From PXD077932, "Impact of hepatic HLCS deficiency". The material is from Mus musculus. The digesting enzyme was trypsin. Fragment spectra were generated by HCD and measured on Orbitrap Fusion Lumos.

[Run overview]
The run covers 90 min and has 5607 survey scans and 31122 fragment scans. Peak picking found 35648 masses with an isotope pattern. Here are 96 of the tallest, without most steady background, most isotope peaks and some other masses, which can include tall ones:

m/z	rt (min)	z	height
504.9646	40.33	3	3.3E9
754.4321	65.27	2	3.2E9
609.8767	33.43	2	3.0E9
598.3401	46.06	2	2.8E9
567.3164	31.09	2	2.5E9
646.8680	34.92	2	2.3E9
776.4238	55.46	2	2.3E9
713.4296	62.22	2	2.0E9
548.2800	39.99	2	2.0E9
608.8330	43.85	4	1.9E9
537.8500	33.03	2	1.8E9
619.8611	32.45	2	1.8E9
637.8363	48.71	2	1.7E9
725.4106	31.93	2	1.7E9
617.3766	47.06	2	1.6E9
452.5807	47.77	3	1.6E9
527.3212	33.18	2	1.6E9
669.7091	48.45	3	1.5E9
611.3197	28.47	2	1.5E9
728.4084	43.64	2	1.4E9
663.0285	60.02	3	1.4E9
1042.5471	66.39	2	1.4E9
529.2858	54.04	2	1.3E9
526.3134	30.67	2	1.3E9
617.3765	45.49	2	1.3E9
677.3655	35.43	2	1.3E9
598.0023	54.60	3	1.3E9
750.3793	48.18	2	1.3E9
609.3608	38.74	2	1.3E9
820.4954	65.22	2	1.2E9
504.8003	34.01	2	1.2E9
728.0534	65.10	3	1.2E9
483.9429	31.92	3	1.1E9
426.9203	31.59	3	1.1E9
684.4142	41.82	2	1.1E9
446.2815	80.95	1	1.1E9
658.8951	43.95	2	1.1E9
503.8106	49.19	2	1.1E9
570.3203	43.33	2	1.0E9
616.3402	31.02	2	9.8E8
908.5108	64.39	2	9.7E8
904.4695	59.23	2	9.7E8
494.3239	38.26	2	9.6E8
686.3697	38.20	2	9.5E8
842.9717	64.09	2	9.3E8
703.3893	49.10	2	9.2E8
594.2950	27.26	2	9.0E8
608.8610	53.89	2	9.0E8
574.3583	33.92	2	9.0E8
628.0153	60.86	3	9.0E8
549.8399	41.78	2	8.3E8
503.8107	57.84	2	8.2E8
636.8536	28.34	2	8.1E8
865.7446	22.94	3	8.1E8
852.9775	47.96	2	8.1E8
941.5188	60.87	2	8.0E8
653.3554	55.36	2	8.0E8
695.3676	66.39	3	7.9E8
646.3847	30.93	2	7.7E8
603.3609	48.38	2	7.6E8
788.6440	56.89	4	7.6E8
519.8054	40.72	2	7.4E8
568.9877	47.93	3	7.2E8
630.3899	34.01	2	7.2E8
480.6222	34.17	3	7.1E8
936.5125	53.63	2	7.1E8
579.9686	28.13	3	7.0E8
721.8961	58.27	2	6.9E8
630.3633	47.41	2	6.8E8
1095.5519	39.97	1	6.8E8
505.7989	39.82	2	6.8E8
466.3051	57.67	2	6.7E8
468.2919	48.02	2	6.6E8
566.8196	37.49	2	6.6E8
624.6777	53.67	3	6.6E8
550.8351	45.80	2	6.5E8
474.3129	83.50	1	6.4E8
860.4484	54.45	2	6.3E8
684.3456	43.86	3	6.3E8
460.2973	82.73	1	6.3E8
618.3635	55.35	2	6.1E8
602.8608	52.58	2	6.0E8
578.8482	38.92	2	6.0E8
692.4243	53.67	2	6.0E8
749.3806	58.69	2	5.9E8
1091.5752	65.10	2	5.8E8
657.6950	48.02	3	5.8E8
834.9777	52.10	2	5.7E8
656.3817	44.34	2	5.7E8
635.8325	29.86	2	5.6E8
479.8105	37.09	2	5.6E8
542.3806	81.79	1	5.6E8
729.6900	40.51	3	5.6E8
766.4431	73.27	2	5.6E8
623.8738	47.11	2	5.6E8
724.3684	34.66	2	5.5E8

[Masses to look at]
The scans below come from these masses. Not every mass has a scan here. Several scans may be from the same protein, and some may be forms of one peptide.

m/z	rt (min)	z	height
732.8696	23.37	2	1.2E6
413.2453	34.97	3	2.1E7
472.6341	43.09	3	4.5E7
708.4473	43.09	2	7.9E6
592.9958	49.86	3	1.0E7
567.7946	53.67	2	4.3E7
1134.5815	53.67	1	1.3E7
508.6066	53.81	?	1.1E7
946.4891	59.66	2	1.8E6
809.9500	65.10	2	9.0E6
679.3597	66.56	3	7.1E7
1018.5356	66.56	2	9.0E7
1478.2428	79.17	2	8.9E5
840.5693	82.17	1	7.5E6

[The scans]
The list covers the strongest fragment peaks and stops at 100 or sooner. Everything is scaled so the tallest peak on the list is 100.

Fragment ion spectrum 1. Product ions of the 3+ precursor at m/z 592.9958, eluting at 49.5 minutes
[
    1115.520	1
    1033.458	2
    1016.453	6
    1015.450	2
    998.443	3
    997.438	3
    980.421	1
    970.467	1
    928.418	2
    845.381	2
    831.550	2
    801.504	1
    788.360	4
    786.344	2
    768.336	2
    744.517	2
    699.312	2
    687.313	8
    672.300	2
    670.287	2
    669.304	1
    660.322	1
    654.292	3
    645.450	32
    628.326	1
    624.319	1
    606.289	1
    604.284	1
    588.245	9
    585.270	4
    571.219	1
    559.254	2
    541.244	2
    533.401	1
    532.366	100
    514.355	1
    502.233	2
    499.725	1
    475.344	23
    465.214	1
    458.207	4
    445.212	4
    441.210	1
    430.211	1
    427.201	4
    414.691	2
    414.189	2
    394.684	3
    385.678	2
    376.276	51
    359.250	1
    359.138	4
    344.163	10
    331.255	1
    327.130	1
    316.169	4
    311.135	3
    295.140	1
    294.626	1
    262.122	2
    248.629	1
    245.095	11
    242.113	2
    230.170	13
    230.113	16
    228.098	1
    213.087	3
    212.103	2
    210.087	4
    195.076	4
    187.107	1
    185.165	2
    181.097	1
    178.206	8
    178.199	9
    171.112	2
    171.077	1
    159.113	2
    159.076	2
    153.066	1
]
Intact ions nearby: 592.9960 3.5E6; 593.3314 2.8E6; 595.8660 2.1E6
First choice: TQNPM[Oxidation]VTGTSVLGVK[TMT6plex]
Probability: 0.99
Identified fragments: 159.076 [TG internal]; 159.113 [SV-CO internal]; 171.112 [LG internal]; 187.107 [SV internal]; 212.103 [b2-H2O]; 213.087 [b2-NH3]; 230.113 [b2]; 230.170 [whole tag]; 245.095 [PM[Oxidation] internal]; 327.130 [b3-NH3]; 344.163 [PM[Oxidation]V internal]; 359.138 [NPM[Oxidation] internal]; 359.250 [y1-NH3]; 376.276 [y1]; 441.210 [b4]; 445.212 [PM[Oxidation]VT internal]; 458.207 [NPM[Oxidation]V internal]; 475.344 [y2]; 502.233 [PM[Oxidation]VTG internal]; 514.355 [y3-H2O]; 532.366 [y3]; 571.219 [b5-NH3]; 588.245 [b5]; 645.450 [y4]; 669.304 [b6-H2O]; 670.287 [b6-NH3]; 687.313 [b6]; 744.517 [y5]; 788.360 [b7]; 831.550 [y6]; 845.381 [b8]; 928.418 [b9-H2O]; 1015.450 [b10-H2O]; 1033.458 [b10]

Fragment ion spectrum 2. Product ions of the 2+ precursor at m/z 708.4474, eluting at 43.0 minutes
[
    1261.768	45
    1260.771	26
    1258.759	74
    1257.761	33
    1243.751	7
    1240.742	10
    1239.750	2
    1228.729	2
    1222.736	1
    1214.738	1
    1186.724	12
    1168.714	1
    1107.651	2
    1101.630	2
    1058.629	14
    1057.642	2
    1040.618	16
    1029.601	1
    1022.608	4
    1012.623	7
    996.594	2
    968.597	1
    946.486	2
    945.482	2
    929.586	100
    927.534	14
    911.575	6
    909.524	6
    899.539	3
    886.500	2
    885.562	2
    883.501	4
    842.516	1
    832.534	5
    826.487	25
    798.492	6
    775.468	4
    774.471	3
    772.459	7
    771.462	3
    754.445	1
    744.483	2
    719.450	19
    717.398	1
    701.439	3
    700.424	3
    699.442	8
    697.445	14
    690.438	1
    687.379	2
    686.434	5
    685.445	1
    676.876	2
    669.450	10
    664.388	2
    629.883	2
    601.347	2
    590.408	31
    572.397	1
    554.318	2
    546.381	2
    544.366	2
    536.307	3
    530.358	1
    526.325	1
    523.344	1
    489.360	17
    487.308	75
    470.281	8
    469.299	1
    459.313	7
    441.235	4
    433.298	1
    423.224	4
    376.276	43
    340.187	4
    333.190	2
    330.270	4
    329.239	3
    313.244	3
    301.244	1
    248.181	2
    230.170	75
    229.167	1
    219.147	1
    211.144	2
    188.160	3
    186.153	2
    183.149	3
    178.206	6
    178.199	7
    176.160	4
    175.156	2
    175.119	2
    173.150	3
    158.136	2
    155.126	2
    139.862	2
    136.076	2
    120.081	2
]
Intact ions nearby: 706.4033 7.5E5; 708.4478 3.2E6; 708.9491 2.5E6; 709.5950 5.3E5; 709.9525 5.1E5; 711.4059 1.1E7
First choice: [TMT6plex]-KEPLETLK[TMT6plex]
Probability: 0.55
Also possible: K[TMT6plex]EPLETLK[TMT6plex] [0.40]
The peaks do not settle the modification site.
Identified fragments (first sequence): 183.149 [PL-CO internal]; 211.144 [PL internal]; 230.170 [whole tag]; 330.270 [a1]; 340.187 [EPL internal]; 376.276 [y1]; 441.235 [PLET internal]; 459.313 [a2]; 469.299 [b2-H2O]; 470.281 [b2-NH3]; 487.308 [b2]; 489.360 [y2]; 554.318 [PLETL internal]; 572.397 [y3-H2O]; 590.408 [y3]; 669.450 [a4]; 697.445 [b4]; 699.442 [parent-H2O^2]; 701.439 [y4-H2O]; 719.450 [y4]; 798.492 [a5]; 826.487 [b5]; 832.534 [y5]; 899.539 [a6]; 909.524 [b6-H2O]; 911.575 [y6-H2O]; 927.534 [b6]; 929.586 [y6]; 1012.623 [a7]; 1022.608 [b7-H2O]; 1040.618 [b7]; 1058.629 [y7]

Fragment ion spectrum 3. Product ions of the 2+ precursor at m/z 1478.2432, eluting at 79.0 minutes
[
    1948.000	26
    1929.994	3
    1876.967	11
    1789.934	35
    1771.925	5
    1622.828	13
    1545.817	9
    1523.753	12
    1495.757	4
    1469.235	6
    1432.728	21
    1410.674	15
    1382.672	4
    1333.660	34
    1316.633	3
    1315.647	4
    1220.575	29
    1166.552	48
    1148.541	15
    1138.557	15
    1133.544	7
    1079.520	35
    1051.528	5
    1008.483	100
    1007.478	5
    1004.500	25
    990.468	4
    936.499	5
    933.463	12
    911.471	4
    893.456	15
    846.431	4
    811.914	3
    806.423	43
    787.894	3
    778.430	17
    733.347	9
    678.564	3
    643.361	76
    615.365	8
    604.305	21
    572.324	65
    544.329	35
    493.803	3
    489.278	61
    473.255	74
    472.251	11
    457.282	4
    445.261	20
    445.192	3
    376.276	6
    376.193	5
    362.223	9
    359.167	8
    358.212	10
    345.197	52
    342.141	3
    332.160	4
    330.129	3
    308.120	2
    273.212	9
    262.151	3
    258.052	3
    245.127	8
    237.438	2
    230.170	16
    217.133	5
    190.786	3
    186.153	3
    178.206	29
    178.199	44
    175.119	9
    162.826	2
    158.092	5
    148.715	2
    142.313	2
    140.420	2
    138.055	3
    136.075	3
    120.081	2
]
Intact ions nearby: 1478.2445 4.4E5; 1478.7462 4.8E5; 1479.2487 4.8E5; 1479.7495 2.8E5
First choice: [TMT6plex]-DQVAYSDASPFLVLSEASLEDLNSR
Probability: 0.99
Identified fragments: 120.081 [imm F]; 136.075 [imm Y]; 158.092 [y1-NH3]; 175.119 [y1]; 230.170 [whole tag]; 245.127 [y2-NH3]; 262.151 [y2]; 332.160 [SPF internal]; 345.197 [b1]; 358.212 [PFL internal]; 359.167 [y3-NH3]; 376.193 [y3]; 445.192 [SLED internal]; 445.261 [a2]; 457.282 [PFLV internal]; 472.251 [y4-NH3]; 473.255 [b2]; 489.278 [y4]; 544.329 [a3]; 572.324 [b3]; 604.305 [y5]; 615.365 [a4]; 643.361 [b4]; 733.347 [y6]; 778.430 [a5]; 806.423 [b5]; 846.431 [y7]; 893.456 [b6]; 933.463 [y8]; 990.468 [b7-H2O]; 1004.500 [y9]; 1008.483 [b7]; 1051.528 [a8]; 1079.520 [b8]; 1133.544 [y10]; 1138.557 [a9]; 1148.541 [b9-H2O]; 1166.552 [b9]; 1220.575 [y11]; 1315.647 [y12-H2O]; 1316.633 [y12-NH3]; 1333.660 [y12]; 1382.672 [a11]; 1410.674 [b11]; 1432.728 [y13]; 1469.235 [parent-H2O^2]; 1495.757 [a12]; 1523.753 [b12]; 1545.817 [y14]; 1622.828 [b13]; 1771.925 [y16-H2O]; 1789.934 [y16]; 1876.967 [y17]; 1929.994 [y18-H2O]; 1948.000 [y18]

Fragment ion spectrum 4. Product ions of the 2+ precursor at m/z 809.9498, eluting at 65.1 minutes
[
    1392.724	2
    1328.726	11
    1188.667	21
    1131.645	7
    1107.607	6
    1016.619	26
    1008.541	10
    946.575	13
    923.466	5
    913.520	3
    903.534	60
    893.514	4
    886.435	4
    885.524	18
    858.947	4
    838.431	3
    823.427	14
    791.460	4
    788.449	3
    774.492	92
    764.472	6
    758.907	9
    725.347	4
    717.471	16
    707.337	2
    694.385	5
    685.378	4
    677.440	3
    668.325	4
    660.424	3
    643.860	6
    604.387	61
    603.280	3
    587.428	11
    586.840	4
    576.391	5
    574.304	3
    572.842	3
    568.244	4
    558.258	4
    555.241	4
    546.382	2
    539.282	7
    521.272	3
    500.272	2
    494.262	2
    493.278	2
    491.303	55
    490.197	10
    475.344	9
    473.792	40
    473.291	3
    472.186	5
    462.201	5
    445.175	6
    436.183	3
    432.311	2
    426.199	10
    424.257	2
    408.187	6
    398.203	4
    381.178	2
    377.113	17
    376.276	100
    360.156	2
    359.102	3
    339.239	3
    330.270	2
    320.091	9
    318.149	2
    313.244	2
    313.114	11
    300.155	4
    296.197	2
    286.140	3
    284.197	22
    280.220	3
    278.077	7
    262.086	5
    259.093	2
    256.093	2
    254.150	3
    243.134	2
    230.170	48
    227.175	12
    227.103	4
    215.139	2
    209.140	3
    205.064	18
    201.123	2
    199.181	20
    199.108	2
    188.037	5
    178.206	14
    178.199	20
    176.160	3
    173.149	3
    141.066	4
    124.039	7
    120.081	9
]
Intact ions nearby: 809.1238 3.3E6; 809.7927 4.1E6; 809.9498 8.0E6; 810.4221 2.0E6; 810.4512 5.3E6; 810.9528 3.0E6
First choice: LLGM[Oxidation]GDIEGLIDK[TMT6plex]
Probability: 0.99
Identified fragments: 199.181 [a2]; 205.064 [GM[Oxidation] internal]; 215.139 [IE-CO internal]; 227.175 [b2]; 230.170 [whole tag]; 243.134 [IE internal]; 262.086 [GM[Oxidation]G internal]; 284.197 [b3]; 286.140 [GDI internal]; 300.155 [IEG internal]; 318.149 [LGM[Oxidation] internal]; 320.091 [M[Oxidation]GD internal]; 376.276 [y1]; 377.113 [GM[Oxidation]GD internal]; 424.257 [b5-CH4SO]; 473.291 [y2-H2O]; 491.303 [y2]; 539.282 [b6-CH4SO]; 603.280 [b6]; 604.387 [y3]; 717.471 [y4]; 774.492 [y5]; 838.431 [b9-CH4SO]; 885.524 [y6-H2O]; 903.534 [y6]; 1016.619 [y7]; 1131.645 [y8]; 1188.667 [y9]; 1328.726 [y11-CH4SO]; 1392.724 [y11]

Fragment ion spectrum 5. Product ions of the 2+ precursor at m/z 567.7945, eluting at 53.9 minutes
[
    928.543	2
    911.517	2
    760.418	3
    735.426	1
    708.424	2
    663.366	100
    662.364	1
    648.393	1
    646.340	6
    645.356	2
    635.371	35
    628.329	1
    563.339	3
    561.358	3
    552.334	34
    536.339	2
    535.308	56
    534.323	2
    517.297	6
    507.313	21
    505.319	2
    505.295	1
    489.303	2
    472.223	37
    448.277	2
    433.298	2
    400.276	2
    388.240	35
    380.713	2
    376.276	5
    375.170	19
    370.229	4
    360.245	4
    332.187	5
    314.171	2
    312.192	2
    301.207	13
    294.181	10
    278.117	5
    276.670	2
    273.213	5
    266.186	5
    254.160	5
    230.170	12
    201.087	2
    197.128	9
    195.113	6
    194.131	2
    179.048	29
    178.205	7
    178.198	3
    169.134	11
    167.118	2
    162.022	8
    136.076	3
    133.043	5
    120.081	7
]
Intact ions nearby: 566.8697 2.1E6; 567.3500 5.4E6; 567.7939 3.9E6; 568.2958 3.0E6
First choice: [TMT6plex]-ASFQPPVC[Carbamidomethyl]
Probability: 0.99
Identified fragments: 120.081 [imm F]; 133.043 [imm C(cam)]; 167.118 [PP-CO internal]; 169.134 [PV-CO internal]; 179.048 [y1]; 195.113 [PP internal]; 197.128 [PV internal]; 230.170 [whole tag]; 273.213 [a1]; 278.117 [y2]; 294.181 [PPV internal]; 301.207 [b1]; 360.245 [a2]; 370.229 [b2-H2O]; 375.170 [y3]; 388.240 [b2]; 472.223 [y4]; 507.313 [a3]; 517.297 [b3-H2O]; 535.308 [b3]; 635.371 [a4]; 645.356 [b4-H2O]; 646.340 [b4-NH3]; 663.366 [b4]; 760.418 [b5]

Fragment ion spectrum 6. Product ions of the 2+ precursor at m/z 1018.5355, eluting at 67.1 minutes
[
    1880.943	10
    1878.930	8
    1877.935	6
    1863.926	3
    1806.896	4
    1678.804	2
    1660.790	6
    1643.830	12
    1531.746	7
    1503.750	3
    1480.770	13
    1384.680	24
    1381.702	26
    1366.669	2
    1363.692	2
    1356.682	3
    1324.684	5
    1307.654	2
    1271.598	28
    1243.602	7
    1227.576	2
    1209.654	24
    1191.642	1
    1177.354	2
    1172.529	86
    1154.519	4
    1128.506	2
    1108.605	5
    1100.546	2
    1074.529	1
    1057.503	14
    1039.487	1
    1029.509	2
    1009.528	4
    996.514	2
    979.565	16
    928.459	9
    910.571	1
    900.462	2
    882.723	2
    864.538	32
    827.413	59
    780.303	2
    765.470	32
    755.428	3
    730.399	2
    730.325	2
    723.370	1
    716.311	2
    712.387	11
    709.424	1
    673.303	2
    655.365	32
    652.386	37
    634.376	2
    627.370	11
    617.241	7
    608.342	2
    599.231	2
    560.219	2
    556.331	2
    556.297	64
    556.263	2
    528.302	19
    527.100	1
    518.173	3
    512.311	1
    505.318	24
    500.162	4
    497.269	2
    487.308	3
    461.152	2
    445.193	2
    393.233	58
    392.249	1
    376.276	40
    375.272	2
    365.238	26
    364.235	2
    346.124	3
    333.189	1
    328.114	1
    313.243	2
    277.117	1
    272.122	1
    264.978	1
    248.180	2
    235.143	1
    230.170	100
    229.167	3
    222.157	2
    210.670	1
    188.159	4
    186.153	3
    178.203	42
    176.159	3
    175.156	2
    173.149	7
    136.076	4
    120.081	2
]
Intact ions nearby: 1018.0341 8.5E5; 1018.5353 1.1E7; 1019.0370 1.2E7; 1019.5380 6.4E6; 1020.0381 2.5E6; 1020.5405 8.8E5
First choice: [TMT6plex]-YYVGDTEDVLFEK[TMT6plex]
Probability: 0.99
Identified fragments: 120.081 [imm F]; 136.076 [imm Y]; 230.170 [whole tag]; 272.122 [VGD internal]; 277.117 [FE internal]; 328.114 [DTE-H2O internal]; 346.124 [DTE internal]; 365.238 [a1]; 376.276 [y1]; 393.233 [b1]; 445.193 [TEDV internal]; 461.152 [DTED internal]; 487.308 [y2-H2O]; 505.318 [y2]; 528.302 [a2]; 556.297 [b2]; 627.370 [a3]; 634.376 [y3-H2O]; 652.386 [y3]; 655.365 [b3]; 712.387 [b4]; 765.470 [y4]; 827.413 [b5]; 864.538 [y5]; 900.462 [a6]; 928.459 [b6]; 979.565 [y6]; 1009.528 [parent-H2O^2]; 1029.509 [a7]; 1039.487 [b7-H2O]; 1057.503 [b7]; 1108.605 [y7]; 1154.519 [b8-H2O]; 1172.529 [b8]; 1191.642 [y8-H2O]; 1209.654 [y8]; 1243.602 [a9]; 1271.598 [b9]; 1307.654 [y9-NH3]; 1324.684 [y9]; 1356.682 [a10]; 1363.692 [y10-H2O]; 1366.669 [b10-H2O]; 1381.702 [y10]; 1384.680 [b10]; 1480.770 [y11]; 1503.750 [a11]; 1531.746 [b11]; 1643.830 [y12]; 1660.790 [b12]

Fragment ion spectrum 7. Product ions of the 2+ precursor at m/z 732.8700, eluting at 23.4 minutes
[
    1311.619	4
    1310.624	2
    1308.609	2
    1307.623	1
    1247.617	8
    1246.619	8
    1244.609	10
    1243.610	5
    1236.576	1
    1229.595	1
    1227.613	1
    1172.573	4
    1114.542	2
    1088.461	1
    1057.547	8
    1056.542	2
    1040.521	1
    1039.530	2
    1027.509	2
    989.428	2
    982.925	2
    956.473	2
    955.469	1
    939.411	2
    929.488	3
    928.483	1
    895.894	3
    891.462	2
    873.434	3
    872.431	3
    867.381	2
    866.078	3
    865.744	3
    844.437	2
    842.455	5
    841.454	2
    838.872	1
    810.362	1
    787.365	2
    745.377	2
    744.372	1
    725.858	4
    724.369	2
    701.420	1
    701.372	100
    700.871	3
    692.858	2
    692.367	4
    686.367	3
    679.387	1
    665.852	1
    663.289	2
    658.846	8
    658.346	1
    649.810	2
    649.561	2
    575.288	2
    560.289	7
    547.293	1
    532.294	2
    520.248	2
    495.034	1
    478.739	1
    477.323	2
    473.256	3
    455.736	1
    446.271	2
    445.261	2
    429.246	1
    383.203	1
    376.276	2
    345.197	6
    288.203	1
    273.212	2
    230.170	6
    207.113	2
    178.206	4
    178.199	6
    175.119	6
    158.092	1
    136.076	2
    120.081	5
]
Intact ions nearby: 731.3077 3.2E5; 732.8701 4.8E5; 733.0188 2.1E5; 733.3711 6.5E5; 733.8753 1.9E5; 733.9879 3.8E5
First choice: [TMT6plex]-DQSPSQM[Oxidation]ASLR
Probability: 0.90
Identified fragments: 158.092 [y1-NH3]; 175.119 [y1]; 230.170 [whole tag]; 288.203 [y2]; 345.197 [b1]; 429.246 [y4-NH3]; 445.261 [a2]; 446.271 [y4]; 473.256 [b2]; 532.294 [a3]; 560.289 [b3]; 700.871 [parent-CH4SO^2]; 744.372 [b5]; 841.454 [y8-CH4SO]; 844.437 [a6]; 872.431 [b6]; 873.434 [b6 isotope]; 928.483 [y9-CH4SO]; 955.469 [b7-CH4SO]; 1056.542 [y10-CH4SO]

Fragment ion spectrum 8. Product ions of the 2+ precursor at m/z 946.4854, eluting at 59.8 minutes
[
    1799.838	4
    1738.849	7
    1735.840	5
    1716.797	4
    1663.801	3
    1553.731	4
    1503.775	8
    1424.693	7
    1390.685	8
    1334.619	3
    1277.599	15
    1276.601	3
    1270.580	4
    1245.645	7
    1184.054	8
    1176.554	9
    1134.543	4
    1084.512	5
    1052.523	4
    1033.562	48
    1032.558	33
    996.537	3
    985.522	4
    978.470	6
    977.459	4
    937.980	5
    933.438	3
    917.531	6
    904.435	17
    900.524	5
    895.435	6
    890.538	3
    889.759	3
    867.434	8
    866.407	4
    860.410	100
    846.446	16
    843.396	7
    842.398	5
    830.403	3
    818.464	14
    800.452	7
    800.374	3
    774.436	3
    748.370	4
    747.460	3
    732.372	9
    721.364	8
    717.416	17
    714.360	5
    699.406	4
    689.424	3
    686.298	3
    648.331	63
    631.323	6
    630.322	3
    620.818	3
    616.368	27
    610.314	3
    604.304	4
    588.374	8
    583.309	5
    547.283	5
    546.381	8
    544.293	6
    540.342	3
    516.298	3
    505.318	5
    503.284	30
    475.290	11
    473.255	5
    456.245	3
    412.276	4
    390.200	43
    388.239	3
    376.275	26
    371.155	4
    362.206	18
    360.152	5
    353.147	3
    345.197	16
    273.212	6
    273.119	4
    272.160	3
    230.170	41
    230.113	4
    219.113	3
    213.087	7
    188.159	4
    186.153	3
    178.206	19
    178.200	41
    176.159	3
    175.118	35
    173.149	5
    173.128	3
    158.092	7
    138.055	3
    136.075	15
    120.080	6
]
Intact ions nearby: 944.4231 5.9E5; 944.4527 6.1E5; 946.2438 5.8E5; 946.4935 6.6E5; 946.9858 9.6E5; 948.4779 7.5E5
First choice: [TMT6plex]-C[Carbamidomethyl]LLTTVDPDTGISDR
Probability: 0.99
Identified fragments: 158.092 [y1-NH3]; 175.118 [y1]; 213.087 [DP internal]; 230.170 [whole tag]; 272.160 [TGI internal]; 273.119 [y2-NH3]; 360.152 [y3-NH3]; 362.206 [a1]; 371.155 [PDTG internal]; 390.200 [b1]; 475.290 [a2]; 503.284 [b2]; 547.283 [y5]; 588.374 [a3]; 616.368 [b3]; 630.322 [y6-H2O]; 648.331 [y6]; 689.424 [a4]; 699.406 [b4-H2O]; 717.416 [b4]; 800.452 [b5-H2O]; 818.464 [b5]; 842.398 [y8-H2O]; 860.410 [y8]; 917.531 [b6]; 937.980 [parent-NH3^2]; 1032.558 [b7]; 1276.601 [y12]

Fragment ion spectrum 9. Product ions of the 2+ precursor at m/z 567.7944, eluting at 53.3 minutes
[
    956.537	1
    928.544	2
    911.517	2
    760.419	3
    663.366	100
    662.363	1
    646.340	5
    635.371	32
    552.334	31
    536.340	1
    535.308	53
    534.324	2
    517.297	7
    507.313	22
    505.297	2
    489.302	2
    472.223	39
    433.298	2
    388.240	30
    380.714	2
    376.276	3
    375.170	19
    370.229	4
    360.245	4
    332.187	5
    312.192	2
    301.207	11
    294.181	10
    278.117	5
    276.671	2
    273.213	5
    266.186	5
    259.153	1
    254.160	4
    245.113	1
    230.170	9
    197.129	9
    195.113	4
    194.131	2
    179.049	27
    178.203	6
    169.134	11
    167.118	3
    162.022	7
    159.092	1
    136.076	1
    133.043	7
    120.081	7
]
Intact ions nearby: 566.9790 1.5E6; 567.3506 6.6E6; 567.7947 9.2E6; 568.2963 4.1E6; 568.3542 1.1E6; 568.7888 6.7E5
Same precursor as scan 5. Shared peaks include that scan's b2, b3, b4, b5, y1, y2, y3 and y4.
First choice: [TMT6plex]-ASFQPPVC[Carbamidomethyl]
Probability: 0.99
Identified fragments: 120.081 [imm F]; 133.043 [imm C(cam)]; 167.118 [PP-CO internal]; 169.134 [PV-CO internal]; 179.049 [y1]; 195.113 [PP internal]; 197.129 [PV internal]; 230.170 [whole tag]; 273.213 [a1]; 278.117 [y2]; 294.181 [PPV internal]; 301.207 [b1]; 360.245 [a2]; 370.229 [b2-H2O]; 375.170 [y3]; 388.240 [b2]; 472.223 [y4]; 507.313 [a3]; 517.297 [b3-H2O]; 535.308 [b3]; 635.371 [a4]; 646.340 [b4-NH3]; 663.366 [b4]; 760.419 [b5]; 928.544 [a7]; 956.537 [b7]

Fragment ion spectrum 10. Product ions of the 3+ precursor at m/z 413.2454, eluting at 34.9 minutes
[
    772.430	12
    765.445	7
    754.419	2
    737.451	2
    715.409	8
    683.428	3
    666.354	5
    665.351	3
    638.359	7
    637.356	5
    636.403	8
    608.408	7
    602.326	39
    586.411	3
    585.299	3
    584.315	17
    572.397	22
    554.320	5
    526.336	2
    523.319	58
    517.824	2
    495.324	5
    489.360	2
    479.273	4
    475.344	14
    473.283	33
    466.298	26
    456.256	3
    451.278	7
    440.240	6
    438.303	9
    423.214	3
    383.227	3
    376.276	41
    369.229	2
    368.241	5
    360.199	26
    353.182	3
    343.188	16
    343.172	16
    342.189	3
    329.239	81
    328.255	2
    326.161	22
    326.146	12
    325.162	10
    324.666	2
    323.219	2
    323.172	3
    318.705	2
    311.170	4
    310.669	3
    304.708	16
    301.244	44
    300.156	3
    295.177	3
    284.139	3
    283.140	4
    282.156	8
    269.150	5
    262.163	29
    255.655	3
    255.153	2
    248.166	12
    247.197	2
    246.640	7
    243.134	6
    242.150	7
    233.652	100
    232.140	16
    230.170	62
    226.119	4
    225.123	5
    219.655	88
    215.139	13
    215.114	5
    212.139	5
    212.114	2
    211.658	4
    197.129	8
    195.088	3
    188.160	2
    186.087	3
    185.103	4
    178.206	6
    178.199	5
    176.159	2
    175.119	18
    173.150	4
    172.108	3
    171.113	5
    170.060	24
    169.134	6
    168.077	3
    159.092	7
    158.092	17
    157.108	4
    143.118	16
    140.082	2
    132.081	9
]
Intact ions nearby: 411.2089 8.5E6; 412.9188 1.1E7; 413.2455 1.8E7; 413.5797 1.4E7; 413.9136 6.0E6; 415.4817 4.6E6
First choice: [TMT6plex]-VHGLEIQGR
Probability: 0.99
Identified fragments: 143.118 [GL-CO internal]; 157.108 [y1-H2O]; 158.092 [y1-NH3]; 171.113 [GL internal]; 175.119 [y1]; 186.087 [QG internal]; 195.088 [HG internal]; 215.114 [y2-NH3]; 215.139 [LE-CO internal]; 225.123 [LE-H2O internal]; 230.170 [whole tag]; 232.140 [y2]; 233.652 [b2^2]; 242.150 [IQ internal]; 243.134 [LE internal]; 262.163 [b3^2]; 300.156 [GLE internal]; 301.244 [a1]; 318.705 [b4^2]; 329.239 [b1]; 342.189 [y3-H2O]; 343.172 [y3-NH3]; 360.199 [y3]; 383.227 [b5^2]; 438.303 [a2]; 456.256 [y4-NH3]; 466.298 [b2]; 473.283 [y4]; 495.324 [a3]; 523.319 [b3]; 584.315 [y5-H2O]; 585.299 [y5-NH3]; 602.326 [y5]; 608.408 [a4]; 636.403 [b4]; 715.409 [y6]; 737.451 [a5]; 754.419 [y7-H2O]; 765.445 [b5]; 772.430 [y7]

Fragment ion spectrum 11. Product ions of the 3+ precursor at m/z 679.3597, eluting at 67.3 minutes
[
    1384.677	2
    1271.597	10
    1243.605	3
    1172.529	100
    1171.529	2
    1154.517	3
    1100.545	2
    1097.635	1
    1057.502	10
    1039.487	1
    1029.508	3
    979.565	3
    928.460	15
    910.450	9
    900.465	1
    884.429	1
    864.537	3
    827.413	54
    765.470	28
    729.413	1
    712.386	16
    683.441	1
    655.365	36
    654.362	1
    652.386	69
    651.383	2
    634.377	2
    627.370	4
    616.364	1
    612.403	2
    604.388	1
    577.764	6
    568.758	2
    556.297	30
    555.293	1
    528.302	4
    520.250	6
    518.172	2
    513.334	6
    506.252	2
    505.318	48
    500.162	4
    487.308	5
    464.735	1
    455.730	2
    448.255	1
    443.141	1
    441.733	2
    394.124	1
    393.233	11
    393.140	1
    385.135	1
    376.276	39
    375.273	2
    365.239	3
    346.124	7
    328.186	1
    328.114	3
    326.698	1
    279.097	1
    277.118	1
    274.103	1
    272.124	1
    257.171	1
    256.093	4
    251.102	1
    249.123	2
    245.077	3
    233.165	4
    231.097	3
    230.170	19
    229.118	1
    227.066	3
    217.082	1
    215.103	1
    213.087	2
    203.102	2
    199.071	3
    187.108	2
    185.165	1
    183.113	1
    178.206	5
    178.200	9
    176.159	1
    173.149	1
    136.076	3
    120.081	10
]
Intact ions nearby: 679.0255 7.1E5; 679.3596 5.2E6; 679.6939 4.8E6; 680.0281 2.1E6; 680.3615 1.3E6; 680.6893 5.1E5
Same neutral mass as scan 6, in a different charge state and at about the same time. Recurring here: scan 6's b9, b10, y1, y2, y3, y4, y5 and y6.
First choice: [TMT6plex]-YYVGDTEDVLFEK[TMT6plex]
Probability: 0.99
Identified fragments: 120.081 [imm F]; 136.076 [imm Y]; 187.108 [DV-CO internal]; 199.071 [DT-H2O internal]; 203.102 [TE-CO internal]; 213.087 [TE-H2O internal]; 215.103 [DV internal]; 217.082 [DT internal]; 227.066 [ED-H2O internal]; 230.170 [whole tag]; 231.097 [TE internal]; 245.077 [ED internal]; 249.123 [FE-CO internal]; 256.093 [GDT-H2O internal]; 272.124 [VGD internal]; 274.103 [GDT internal]; 277.118 [FE internal]; 326.698 [y3^2]; 328.114 [DTE-H2O internal]; 328.186 [DVL internal]; 346.124 [DTE internal]; 365.239 [a1]; 376.276 [y1]; 393.233 [b1]; 487.308 [y2-H2O]; 505.318 [y2]; 528.302 [a2]; 556.297 [b2]; 627.370 [a3]; 634.377 [y3-H2O]; 652.386 [y3]; 655.365 [b3]; 712.386 [b4]; 765.470 [y4]; 827.413 [b5]; 864.537 [y5]; 900.465 [a6]; 910.450 [b6-H2O]; 928.460 [b6]; 979.565 [y6]; 1029.508 [a7]; 1039.487 [b7-H2O]; 1057.502 [b7]; 1154.517 [b8-H2O]; 1172.529 [b8]; 1243.605 [a9]; 1271.597 [b9]; 1384.677 [b10]

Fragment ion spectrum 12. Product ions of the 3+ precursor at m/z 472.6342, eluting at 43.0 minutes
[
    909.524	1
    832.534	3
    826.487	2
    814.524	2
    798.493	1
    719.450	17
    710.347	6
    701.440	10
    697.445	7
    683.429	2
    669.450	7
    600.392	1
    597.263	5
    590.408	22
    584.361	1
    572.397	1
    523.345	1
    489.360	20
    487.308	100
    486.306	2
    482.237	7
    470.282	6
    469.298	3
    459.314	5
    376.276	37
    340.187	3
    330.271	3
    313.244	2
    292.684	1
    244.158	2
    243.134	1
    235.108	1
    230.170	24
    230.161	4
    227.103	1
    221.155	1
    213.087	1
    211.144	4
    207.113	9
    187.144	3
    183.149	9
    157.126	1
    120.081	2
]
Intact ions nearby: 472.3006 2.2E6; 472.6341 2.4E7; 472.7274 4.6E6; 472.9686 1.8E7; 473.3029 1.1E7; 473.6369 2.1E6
First choice: K[TMT6plex]EPLETLK[TMT6plex]
Probability: 0.55
Also possible: [TMT6plex]-KEPLETLK[TMT6plex] [0.35]
The peaks do not settle the modification site.
Identified fragments (first sequence): 183.149 [PL-CO internal]; 211.144 [PL internal]; 227.103 [EP internal]; 230.170 [whole tag]; 243.134 [LE internal]; 244.158 [b2^2]; 292.684 [b3^2]; 330.271 [a1]; 340.187 [EPL internal]; 376.276 [y1]; 459.314 [a2]; 469.298 [b2-H2O]; 470.282 [b2-NH3]; 487.308 [b2]; 489.360 [y2]; 572.397 [y3-H2O]; 584.361 [b3]; 590.408 [y3]; 669.450 [a4]; 697.445 [b4]; 701.440 [y4-H2O]; 719.450 [y4]; 798.493 [a5]; 814.524 [y5-H2O]; 826.487 [b5]; 832.534 [y5]; 909.524 [b6-H2O]

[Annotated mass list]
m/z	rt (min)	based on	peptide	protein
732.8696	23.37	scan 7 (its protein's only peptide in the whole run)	[TMT6plex]-DQSPSQM[Oxidation]ASLR	Hmox1 (rests on one peptide)
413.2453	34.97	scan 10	[TMT6plex]-VHGLEIQGR	Mtarc1
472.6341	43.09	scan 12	K[TMT6plex]EPLETLK[TMT6plex] (site uncertain)	Mtarc1 (or a close relative)
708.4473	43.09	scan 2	[TMT6plex]-KEPLETLK[TMT6plex] (site uncertain)	Mtarc1 (or a close relative)
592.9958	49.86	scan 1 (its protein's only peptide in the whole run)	TQNPM[Oxidation]VTGTSVLGVK[TMT6plex]	Psmb4 (rests on one peptide)
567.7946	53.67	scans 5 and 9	[TMT6plex]-ASFQPPVC[Carbamidomethyl]	Haao
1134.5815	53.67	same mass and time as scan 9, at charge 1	[TMT6plex]-ASFQPPVC[Carbamidomethyl]	Haao
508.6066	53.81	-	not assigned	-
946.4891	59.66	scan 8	[TMT6plex]-C[Carbamidomethyl]LLTTVDPDTGISDR	Mtarc1
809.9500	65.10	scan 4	LLGM[Oxidation]GDIEGLIDK[TMT6plex]	Srp54
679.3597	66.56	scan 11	[TMT6plex]-YYVGDTEDVLFEK[TMT6plex]	Haao
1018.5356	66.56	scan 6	[TMT6plex]-YYVGDTEDVLFEK[TMT6plex]	Haao
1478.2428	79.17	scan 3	[TMT6plex]-DQVAYSDASPFLVLSEASLEDLNSR	Mtarc1
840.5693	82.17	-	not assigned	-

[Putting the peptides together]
- Scans 2, 3, 8, 10 and 12: 4 peptides of Mitochondrial amidoxime-reducing component 1 (Mtarc1, Q9CW42). These scans cover residues 154-162, 206-230 and 276-298 of its 340 residues. 1 of the peptides could also come from a close relative.
- Scans 5, 6, 9 and 11: 2 peptides of 3-hydroxyanthranilate 3,4-dioxygenase (Haao, Q78JT3). These scans cover residues 16-23 and 118-130 of its 286 residues.